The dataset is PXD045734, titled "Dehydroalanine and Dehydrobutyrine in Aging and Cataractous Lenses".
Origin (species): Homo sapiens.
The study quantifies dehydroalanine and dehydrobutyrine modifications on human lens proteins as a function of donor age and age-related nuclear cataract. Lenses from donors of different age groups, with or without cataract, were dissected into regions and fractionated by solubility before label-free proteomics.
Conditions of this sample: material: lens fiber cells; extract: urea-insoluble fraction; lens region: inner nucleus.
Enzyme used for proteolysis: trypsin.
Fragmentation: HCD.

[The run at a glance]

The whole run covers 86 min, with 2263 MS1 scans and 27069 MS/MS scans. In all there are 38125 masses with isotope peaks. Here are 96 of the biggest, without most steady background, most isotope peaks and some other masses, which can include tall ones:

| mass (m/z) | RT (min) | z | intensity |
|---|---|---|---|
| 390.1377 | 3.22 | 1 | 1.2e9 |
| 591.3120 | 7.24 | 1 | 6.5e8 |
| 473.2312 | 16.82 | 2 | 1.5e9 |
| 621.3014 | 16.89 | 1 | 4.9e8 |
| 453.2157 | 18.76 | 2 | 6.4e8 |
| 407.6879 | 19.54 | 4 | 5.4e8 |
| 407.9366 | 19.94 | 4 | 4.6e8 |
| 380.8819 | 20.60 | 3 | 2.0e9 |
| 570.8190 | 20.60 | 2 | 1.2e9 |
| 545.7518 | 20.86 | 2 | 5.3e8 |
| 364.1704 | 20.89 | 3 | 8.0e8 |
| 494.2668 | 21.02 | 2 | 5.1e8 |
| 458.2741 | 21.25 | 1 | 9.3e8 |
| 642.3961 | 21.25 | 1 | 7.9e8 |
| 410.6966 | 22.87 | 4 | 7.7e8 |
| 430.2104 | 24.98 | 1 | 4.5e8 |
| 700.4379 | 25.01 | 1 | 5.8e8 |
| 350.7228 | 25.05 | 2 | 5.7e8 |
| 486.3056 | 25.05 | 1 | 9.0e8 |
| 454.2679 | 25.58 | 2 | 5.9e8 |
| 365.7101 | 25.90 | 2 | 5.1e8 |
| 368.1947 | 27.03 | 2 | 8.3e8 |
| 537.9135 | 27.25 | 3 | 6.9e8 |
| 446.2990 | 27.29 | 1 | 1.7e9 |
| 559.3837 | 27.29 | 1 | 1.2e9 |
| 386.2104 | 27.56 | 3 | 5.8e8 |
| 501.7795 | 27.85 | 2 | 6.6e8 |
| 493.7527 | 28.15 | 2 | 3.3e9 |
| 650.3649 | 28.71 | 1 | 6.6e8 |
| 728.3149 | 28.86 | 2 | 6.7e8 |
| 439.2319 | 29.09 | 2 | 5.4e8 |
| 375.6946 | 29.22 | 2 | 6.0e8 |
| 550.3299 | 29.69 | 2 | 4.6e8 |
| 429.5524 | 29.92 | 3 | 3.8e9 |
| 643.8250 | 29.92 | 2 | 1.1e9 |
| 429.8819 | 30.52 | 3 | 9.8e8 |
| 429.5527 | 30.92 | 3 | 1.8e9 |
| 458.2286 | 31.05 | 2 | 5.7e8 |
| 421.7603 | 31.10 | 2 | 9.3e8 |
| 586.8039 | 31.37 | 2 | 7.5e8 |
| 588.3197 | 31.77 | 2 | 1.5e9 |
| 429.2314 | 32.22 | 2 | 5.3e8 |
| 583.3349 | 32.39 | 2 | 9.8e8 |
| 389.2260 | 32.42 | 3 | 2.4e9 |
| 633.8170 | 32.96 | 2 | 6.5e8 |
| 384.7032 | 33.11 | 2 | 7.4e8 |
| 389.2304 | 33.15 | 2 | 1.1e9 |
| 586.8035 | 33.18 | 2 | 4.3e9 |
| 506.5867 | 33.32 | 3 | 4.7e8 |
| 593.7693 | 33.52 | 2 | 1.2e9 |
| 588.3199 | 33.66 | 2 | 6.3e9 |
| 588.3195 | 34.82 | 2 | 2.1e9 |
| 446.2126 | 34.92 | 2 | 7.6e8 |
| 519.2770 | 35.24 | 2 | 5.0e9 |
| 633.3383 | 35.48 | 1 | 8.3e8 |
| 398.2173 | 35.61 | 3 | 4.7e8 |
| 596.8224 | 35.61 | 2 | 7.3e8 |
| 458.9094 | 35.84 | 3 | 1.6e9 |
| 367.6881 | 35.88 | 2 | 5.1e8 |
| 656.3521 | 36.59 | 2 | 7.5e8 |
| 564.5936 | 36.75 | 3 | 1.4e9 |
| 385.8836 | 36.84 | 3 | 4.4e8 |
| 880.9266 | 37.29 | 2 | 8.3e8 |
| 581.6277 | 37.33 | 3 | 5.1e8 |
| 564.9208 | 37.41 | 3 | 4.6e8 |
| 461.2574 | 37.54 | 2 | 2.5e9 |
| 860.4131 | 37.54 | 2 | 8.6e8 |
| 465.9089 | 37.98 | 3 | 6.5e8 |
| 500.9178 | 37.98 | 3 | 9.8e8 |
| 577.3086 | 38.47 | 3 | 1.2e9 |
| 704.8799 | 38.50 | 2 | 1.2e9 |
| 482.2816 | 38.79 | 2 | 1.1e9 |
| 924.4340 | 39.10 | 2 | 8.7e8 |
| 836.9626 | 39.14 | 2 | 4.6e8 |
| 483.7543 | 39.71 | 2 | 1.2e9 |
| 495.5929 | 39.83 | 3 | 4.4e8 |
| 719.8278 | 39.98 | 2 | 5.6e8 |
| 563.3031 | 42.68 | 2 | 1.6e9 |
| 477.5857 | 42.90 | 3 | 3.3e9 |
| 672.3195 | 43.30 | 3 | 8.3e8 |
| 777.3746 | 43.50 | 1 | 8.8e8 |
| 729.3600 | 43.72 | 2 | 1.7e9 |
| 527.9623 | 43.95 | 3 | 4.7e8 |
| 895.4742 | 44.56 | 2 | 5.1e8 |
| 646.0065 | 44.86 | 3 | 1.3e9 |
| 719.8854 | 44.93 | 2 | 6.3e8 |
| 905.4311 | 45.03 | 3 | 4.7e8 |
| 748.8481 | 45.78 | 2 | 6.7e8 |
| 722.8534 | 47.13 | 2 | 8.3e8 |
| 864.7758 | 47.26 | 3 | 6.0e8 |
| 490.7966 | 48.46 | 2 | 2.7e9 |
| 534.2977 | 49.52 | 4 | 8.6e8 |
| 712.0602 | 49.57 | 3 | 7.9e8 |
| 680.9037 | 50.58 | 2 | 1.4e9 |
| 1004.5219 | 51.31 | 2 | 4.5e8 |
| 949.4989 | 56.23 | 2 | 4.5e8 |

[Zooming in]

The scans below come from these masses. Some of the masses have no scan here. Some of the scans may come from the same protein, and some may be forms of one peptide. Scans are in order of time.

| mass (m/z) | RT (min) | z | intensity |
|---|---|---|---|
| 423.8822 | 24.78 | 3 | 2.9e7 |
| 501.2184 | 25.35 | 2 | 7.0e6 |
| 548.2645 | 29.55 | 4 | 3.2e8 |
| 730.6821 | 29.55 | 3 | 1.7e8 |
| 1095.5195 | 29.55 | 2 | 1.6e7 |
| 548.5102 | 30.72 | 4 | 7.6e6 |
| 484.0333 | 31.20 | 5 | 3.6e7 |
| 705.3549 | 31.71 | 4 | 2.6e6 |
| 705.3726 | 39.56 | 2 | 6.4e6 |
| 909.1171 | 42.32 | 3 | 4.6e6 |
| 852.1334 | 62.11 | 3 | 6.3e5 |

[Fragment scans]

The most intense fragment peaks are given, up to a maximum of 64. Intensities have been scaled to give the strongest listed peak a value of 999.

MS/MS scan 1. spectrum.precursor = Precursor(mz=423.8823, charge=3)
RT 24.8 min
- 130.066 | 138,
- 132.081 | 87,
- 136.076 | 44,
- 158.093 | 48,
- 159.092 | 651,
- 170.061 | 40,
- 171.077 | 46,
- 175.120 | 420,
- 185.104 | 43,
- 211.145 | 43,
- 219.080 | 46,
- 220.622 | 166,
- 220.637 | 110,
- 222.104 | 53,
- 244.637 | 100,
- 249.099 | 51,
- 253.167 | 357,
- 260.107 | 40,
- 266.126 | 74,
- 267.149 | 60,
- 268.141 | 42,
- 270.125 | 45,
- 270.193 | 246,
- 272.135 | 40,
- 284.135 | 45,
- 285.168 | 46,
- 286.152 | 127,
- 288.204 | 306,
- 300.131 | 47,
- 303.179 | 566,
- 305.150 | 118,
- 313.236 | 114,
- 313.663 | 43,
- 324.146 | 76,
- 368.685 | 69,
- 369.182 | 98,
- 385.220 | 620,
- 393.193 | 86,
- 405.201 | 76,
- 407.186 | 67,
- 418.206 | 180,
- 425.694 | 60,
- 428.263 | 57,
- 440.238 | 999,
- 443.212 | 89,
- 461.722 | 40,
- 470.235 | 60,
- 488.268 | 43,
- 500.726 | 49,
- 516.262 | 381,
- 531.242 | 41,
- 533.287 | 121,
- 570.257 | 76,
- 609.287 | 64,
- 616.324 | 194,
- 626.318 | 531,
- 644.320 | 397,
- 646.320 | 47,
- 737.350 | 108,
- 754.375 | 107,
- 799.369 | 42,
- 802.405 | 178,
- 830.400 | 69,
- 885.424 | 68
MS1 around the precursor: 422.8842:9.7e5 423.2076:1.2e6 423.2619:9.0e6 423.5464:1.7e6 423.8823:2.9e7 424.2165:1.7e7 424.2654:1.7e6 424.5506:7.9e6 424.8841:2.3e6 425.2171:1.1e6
Rank 1: IRDMQWHQR
ID confidence: very strong, 99%
Other possibilities: nothing close
Peak assignments: y1-17 158.09 | imm. W 159.09 | y1 175.12 | y3^2 220.62 | b2-17 253.17 | int MQ 260.11 | int HQ 266.13 | b2 270.19 | int RD 272.14 | y2-18 285.17 | y2-17 286.15 | y2 303.18 | y4-17^2 305.15 | y4^2 313.66 | int WH 324.15 | y5-17^2 369.18 | b3 385.22 | b6-17^2 407.19 | precursor-17^3 418.21 | y3 440.24 | y6^2 443.21 | a4 488.27 | y7^2 500.73 | b4 516.26 | y4-17 609.29 | a5 616.32 | y4 626.32 | b5 644.32 | y5-17 737.35 | y5 754.38 | a6 802.41 | b6 830.40 | y6 885.42

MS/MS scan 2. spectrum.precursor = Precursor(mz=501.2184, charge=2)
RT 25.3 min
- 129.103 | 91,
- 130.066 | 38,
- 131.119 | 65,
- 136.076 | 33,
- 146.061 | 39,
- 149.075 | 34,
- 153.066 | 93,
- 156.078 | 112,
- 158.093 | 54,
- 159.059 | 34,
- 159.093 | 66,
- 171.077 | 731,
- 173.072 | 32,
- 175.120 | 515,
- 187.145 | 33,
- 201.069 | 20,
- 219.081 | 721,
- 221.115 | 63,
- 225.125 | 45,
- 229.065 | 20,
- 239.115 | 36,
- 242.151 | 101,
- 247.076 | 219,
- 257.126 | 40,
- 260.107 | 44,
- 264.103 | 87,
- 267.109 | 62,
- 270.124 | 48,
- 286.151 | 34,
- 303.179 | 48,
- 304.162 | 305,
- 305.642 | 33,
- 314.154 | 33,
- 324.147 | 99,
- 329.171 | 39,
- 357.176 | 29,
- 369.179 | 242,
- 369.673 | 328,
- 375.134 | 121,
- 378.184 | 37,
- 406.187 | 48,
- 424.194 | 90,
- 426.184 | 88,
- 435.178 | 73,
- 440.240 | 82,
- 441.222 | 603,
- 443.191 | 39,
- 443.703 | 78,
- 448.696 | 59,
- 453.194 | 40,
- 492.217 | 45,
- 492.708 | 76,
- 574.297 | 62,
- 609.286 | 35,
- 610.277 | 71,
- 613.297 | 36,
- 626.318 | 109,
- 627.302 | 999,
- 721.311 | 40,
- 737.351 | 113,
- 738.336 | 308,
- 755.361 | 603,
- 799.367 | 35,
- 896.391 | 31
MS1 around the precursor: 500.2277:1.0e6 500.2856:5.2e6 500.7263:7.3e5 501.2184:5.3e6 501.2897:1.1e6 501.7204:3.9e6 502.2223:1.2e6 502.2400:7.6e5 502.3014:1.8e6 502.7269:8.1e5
Rank 1: DMQWHQ[Deamidated]R
ID confidence: very strong, 98%
Other possibilities: nothing close
Peak assignments: y1-17 158.09 | imm. W 159.09 | y1 175.12 | a2 219.08 | b2-18 229.07 | int HQ[Deamidated]-28 239.12 | b2 247.08 | int MQ 260.11 | int HQ[Deamidated] 267.11 | y2-18 286.15 | y2 304.16 | y4-17^2 305.64 | y4^2 314.15 | int WH 324.15 | y5-17^2 369.67 | b3 375.13 | y5^2 378.18 | y3-17 424.19 | y3 441.22 | y6^2 443.70 | precursor-18^2 492.22 | precursor-17^2 492.71 | y4-17 610.28 | y4 627.30 | y5-17 738.34 | y5 755.36

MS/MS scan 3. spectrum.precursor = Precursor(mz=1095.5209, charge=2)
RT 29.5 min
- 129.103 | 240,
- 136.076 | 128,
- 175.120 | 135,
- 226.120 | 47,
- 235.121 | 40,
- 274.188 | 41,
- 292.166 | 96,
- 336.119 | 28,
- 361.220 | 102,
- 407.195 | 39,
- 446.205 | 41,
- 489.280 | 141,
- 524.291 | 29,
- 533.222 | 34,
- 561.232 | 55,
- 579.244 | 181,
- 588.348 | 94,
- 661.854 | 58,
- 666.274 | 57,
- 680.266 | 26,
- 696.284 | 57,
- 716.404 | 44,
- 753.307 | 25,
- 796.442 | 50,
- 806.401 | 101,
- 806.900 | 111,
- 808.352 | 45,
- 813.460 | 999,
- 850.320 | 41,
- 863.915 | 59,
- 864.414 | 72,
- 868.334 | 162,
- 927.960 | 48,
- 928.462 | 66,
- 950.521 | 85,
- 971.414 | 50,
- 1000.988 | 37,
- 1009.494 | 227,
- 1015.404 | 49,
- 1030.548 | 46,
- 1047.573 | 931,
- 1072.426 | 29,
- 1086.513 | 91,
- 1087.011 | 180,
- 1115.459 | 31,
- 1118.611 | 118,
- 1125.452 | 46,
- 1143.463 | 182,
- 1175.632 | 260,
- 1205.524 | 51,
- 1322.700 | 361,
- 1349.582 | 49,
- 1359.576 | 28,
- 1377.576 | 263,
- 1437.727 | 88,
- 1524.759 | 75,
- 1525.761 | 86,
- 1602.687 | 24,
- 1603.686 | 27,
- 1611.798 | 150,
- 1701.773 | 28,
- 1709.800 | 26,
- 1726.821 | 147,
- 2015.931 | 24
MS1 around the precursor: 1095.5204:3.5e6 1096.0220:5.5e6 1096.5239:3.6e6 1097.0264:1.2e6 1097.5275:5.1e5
Rank 1: GDYKDSSDFGAPHPQVQSVR
ID confidence: very strong, 99%
Other possibilities: nothing close
Peak assignments: imm. Y 136.08 | y1 175.12 | int PQ 226.12 | int PH 235.12 | y2 274.19 | int YK 292.17 | b3 336.12 | y3 361.22 | int DYK 407.20 | b4-18 446.21 | y4 489.28 | b5-18 561.23 | b5 579.24 | y5 588.35 | y12^2 661.85 | b6 666.27 | y6 716.40 | b7 753.31 | y15^2 806.40 | y15^2+i 806.90 | y7 813.46 | b8-18 850.32 | y16^2 863.92 | y16^2+i 864.41 | b8 868.33 | y17^2 927.96 | y17^2+i 928.46 | y8 950.52 | y18-17^2 1000.99 | y18^2 1009.49 | b9 1015.40 | y9-17 1030.55 | y9 1047.57 | b10 1072.43 | precursor-18^2 1086.51 | precursor-17^2 1087.01 | y10 1118.61 | b11-18 1125.45 | b11 1143.46 | y11 1175.63 | y12 1322.70 | a13 1349.58 | b13-18 1359.58 | b13 1377.58 | y13 1437.73 | y14 1524.76 | y14+i 1525.76 | b15 1602.69 | b15+i 1603.69 | y15 1611.80 | y16-17 1709.80 | y16 1726.82 | b19 2015.93

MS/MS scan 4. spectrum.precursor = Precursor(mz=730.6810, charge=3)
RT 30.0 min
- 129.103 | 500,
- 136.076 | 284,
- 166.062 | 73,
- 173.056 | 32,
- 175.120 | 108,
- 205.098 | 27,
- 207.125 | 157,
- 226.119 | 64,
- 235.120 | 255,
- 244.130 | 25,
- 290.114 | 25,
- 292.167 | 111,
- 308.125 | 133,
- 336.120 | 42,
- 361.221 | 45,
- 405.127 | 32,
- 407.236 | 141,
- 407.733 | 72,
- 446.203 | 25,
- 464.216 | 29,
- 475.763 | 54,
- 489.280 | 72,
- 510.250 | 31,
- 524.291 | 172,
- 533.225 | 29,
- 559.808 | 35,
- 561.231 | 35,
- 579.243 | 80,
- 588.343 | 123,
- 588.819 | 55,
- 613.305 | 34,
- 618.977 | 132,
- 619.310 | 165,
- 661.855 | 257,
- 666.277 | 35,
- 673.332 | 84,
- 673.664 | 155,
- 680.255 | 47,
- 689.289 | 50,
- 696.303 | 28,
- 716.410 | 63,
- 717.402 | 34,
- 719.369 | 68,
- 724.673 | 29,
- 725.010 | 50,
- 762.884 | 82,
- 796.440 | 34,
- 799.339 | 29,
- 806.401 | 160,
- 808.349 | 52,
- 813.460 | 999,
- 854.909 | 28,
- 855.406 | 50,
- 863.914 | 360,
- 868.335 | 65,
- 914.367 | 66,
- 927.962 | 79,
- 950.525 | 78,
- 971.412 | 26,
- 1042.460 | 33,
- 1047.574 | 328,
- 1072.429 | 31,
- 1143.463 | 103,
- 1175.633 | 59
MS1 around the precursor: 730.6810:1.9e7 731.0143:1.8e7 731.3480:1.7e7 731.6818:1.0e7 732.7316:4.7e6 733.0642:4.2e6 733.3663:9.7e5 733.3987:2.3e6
The same neutral mass as scan 3, in a different charge state. The peaks in common include that scan's y7, y8, y9, y11, y12^2, y15^2, y16^2 and y17^2.
Rank 1: GDYKDSSDFGAPHPQVQSVR
ID confidence: very strong, 99%
Other possibilities: nothing close
Peak assignments: imm. Y 136.08 | b2 173.06 | y1 175.12 | int FG 205.10 | int PH-28 207.13 | int PQ 226.12 | int PH 235.12 | int KD 244.13 | int YK 292.17 | a3 308.13 | b3 336.12 | y3 361.22 | int DSSD 405.13 | y7^2 407.24 | b4-18 446.20 | b4 464.22 | y8^2 475.76 | y4 489.28 | y9^2 524.29 | y10^2 559.81 | b5-18 561.23 | b5 579.24 | y5 588.34 | y17^3 618.98 | y17^3+i 619.31 | y12^2 661.86 | b6 666.28 | y18^3 673.33 | y18^3+i 673.66 | b13^2 689.29 | y6 716.41 | y13^2 719.37 | precursor-18^3 724.67 | precursor-17^3 725.01 | y14^2 762.88 | y7-17 796.44 | y15^2 806.40 | y7 813.46 | y16-18^2 854.91 | y16-17^2 855.41 | y16^2 863.91 | b8 868.34 | y17^2 927.96 | y8 950.53 | y9 1047.57 | b10 1072.43 | b11 1143.46 | y11 1175.63

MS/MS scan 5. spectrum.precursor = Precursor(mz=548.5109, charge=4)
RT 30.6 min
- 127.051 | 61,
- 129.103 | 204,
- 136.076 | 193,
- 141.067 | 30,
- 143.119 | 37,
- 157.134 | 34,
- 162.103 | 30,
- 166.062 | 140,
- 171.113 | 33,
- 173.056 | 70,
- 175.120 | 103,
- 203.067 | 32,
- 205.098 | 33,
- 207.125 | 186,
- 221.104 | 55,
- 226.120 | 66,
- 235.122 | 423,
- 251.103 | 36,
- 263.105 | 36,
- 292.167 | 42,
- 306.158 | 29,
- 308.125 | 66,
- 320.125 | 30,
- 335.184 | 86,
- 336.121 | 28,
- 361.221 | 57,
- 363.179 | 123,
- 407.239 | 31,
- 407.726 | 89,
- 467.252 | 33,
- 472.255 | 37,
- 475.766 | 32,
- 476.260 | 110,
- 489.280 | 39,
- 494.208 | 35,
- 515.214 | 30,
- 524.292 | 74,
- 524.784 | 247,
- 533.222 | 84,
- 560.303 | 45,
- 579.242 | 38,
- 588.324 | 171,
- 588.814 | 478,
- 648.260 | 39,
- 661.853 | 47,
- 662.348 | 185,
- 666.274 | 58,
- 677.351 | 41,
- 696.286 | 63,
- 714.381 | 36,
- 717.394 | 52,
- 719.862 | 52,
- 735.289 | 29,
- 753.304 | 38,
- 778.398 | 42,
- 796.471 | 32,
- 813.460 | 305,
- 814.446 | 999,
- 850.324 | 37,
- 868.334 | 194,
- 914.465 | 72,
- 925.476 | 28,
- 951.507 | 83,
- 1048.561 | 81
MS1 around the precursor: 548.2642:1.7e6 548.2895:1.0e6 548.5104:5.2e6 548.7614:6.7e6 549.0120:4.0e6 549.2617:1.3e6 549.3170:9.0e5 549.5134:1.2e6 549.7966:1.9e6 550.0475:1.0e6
Against scan 3, this peptide measures about 0.99 Da heavier. The peaks in common include scan 3's b3, b5, b6, b7, b8, y1, y3 and y4. Moved by the same mass, divided by the ion's charge: that scan's y6 to 717.39, y7 to 814.45, y8 to 951.51, y9 to 1048.56, y12^2 to 662.35.
Rank 1: GDYKDSSDFGAPHPQ[Deamidated]VQSVR
ID confidence: strong, 90%
Other possibilities: GDYKDSSDFGAPHPQVQ[Deamidated]SVR (very weak, 5%)
Peak assignments for the leading candidate: imm. Y 136.08 | b2 173.06 | y1 175.12 | int DS 203.07 | int FG 205.10 | int PH-28 207.13 | int GAP 226.12 | int PH 235.12 | int DF 263.11 | int YK 292.17 | int APH 306.16 | a3 308.13 | int DFG 320.13 | b3 336.12 | y3 361.22 | int GAPH 363.18 | y7^2 407.73 | y8-18^2 467.25 | y4-17 472.26 | y8^2 476.26 | y4 489.28 | y9^2 524.78 | y10^2 560.30 | b5 579.24 | y11^2 588.81 | b6-18 648.26 | y12^2 662.35 | b6 666.27 | y6 717.39 | y13^2 719.86 | b7 753.30 | y7 814.45 | b8-18 850.32 | b8 868.33 | y8 951.51 | y9 1048.56

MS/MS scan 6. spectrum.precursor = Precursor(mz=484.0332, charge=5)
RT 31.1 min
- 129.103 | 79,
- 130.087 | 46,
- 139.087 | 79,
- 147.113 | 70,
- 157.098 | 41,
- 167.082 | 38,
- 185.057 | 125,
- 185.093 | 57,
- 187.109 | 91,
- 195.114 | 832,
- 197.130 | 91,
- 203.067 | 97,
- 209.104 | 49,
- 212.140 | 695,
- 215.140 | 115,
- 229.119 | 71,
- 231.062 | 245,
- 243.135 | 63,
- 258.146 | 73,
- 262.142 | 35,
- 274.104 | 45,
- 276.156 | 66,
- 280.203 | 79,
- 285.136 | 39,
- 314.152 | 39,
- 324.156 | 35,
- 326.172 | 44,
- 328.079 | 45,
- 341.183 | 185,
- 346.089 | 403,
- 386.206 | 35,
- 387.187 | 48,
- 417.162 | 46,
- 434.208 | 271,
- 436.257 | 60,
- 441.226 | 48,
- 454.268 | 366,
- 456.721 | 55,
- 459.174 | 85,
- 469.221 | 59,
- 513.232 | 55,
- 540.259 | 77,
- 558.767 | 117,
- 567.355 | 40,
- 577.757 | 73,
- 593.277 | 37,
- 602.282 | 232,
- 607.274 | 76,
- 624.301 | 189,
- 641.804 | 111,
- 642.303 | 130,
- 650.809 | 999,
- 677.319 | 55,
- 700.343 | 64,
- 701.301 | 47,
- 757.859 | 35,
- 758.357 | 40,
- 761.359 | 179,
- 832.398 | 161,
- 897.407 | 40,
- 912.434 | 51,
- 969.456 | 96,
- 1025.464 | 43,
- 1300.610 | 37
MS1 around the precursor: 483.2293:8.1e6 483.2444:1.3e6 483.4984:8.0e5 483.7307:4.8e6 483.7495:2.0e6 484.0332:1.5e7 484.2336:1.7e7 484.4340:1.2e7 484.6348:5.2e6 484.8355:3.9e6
Rank 1: [Carbamidomethyl]-KMEIIDDDVPSFHAHGYQEK
ID confidence: weak, 40%
Other possibilities: KM[Carbamidomethyl]EIIDDDVPSFHAHGYQEK (very weak, 15%)
Peak assignments for the leading candidate: y1-18 129.10 | y1-17 130.09 | y1 147.11 | y2-18 258.15 | y2 276.16 | int DDD 346.09 | y3-18 386.21 | y3-17 387.19 | y11^3 434.21 | int IDDD 459.17 | int PSFH 469.22 | int PSFHA 540.26 | b9^2 558.77 | y10-18^2 593.28 | y10^2 602.28 | y5-17 607.27 | y5 624.30 | b11-18^2 641.80 | b11-17^2 642.30 | b11^2 650.81 | int PSFHAH 677.32 | y12^2 700.34 | y13^2 757.86 | y13^2+i 758.36 | y6 761.36 | y7 832.40 | y8 969.46 | b11 1300.61

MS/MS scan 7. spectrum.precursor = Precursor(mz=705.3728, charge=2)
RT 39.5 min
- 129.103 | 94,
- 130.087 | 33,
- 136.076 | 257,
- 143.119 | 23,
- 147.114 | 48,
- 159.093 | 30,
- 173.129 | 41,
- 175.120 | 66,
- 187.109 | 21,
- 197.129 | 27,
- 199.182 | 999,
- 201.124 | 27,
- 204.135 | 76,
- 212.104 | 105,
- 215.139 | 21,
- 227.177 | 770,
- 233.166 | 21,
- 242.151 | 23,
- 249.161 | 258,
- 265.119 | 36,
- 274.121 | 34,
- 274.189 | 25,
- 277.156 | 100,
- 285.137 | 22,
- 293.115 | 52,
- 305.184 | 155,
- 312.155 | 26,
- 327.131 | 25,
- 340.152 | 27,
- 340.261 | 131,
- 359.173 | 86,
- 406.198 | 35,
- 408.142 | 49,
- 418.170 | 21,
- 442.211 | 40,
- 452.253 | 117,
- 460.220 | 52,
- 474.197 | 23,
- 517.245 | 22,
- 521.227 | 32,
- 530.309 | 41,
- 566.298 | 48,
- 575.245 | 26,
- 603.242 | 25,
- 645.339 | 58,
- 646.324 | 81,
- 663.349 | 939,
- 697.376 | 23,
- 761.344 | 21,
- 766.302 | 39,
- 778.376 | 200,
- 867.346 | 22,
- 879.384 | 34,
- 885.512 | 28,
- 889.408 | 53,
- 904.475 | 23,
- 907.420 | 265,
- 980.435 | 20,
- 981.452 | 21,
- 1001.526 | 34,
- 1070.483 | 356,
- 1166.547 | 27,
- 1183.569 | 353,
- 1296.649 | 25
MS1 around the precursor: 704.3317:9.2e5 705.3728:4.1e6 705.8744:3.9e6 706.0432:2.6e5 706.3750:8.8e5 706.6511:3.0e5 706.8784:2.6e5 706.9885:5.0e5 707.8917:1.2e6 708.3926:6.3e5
Rank 1: IILYEN[Deamidated]PNFTGK
ID confidence: very strong, 99%
Other possibilities: nothing close
Peak assignments: y1-18 129.10 | y1-17 130.09 | imm. Y 136.08 | y1 147.11 | y2-17 187.11 | a2 199.18 | y2 204.14 | int PN 212.10 | b2 227.18 | int LY-28 249.16 | int YE-28 265.12 | int LY 277.16 | int YE 293.12 | y3 305.18 | int N[Deamidated]PN 327.13 | b3 340.26 | int PNF 359.17 | int LYE 406.20 | int YEN[Deamidated] 408.14 | y4 452.25 | int PNFT 460.22 | int N[Deamidated]PNF 474.20 | int PNFTG 517.25 | int LYEN[Deamidated] 521.23 | y5 566.30 | y6-18 645.34 | y6-17 646.32 | y6 663.35 | y7-17 761.34 | y7 778.38 | y8-18 889.41 | y8 907.42 | y9 1070.48 | y10-17 1166.55 | y10 1183.57 | y11 1296.65

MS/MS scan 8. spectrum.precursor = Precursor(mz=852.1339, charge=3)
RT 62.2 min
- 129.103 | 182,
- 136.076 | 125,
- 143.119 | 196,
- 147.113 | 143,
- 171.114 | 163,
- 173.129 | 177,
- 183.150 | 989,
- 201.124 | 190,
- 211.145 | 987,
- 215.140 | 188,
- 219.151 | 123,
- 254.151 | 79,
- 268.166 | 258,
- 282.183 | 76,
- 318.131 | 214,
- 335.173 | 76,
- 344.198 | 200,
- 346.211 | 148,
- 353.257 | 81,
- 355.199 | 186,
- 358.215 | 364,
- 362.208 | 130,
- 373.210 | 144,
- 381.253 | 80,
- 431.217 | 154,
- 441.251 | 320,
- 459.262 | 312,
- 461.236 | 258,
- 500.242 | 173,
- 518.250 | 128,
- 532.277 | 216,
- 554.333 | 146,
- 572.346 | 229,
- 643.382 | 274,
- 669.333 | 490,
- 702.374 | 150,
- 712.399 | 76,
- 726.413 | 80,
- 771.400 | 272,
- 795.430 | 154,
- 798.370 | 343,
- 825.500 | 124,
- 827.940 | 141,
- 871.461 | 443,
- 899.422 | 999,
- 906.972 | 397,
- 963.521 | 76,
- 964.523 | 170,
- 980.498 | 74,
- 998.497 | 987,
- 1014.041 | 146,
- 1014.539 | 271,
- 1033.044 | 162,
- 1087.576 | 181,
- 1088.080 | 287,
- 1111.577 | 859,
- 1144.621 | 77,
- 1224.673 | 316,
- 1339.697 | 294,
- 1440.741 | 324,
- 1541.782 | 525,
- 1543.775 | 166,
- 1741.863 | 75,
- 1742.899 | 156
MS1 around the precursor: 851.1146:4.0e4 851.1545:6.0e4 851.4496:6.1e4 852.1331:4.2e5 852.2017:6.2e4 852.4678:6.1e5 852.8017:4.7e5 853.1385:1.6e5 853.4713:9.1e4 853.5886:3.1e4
Rank 1: VAPLFTLASITTDIIVTEHAN[Deamidated]QAK
ID confidence: strong, 95%
Other possibilities: nothing close
Peak assignments: y1-18 129.10 | a2 143.12 | y1 147.11 | b2 171.11 | int PL-28 183.15 | y2-17 201.12 | int PL 211.15 | int TL 215.14 | b3 268.17 | int APL 282.18 | int TTD 318.13 | y6^2 335.17 | int LFT-18 344.20 | y3 346.21 | a4 353.26 | int PLF 358.22 | int LFT 362.21 | int TLAS 373.21 | b4 381.25 | int ITTD 431.22 | int PLFT 459.26 | y4 461.24 | y5 532.28 | int PLFTL 572.35 | int PLFTLA 643.38 | y6 669.33 | y14^2 771.40 | y22^3 795.43 | y7 798.37 | y15^2 827.94 | y16^2 871.46 | y8 899.42 | y17^2 906.97 | y18^2 963.52 | y9-18 980.50 | y9 998.50 | y19^2 1014.04 | y19^2+i 1014.54 | y20^2 1087.58 | y20^2+i 1088.08 | y10 1111.58 | y11 1224.67 | y12 1339.70 | y13 1440.74 | y14 1541.78

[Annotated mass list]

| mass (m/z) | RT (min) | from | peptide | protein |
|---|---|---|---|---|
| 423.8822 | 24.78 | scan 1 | IRDMQWHQR | CRYBB2 |
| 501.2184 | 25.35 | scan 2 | DMQWHQ[Deamidated]R | CRYBB2 |
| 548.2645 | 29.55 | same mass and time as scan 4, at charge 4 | GDYKDSSDFGAPHPQVQSVR | CRYBB2 |
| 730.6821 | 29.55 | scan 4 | GDYKDSSDFGAPHPQVQSVR | CRYBB2 |
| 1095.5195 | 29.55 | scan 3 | GDYKDSSDFGAPHPQVQSVR | CRYBB2 |
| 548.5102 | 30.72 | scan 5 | GDYKDSSDFGAPHPQ[Deamidated]VQSVR (site uncertain) | CRYBB2 |
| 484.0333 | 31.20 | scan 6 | [Carbamidomethyl]-KMEIIDDDVPSFHAHGYQEK (only a guess) | CRYBB2, if the peptide is right |
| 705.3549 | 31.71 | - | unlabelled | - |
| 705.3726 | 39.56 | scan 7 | IILYEN[Deamidated]PNFTGK | CRYBB2 |
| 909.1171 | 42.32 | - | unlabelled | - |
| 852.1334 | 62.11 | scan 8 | VAPLFTLASITTDIIVTEHAN[Deamidated]QAK | CERK |

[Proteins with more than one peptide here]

- Scans 1, 2, 3, 4, 5 and 7: 4 peptides of Beta-crystallin B2 (CRYBB2, P43320). These scans cover residues 109-120, 169-188 and 190-198 of its 205 residues. Scan 6 may belong here too.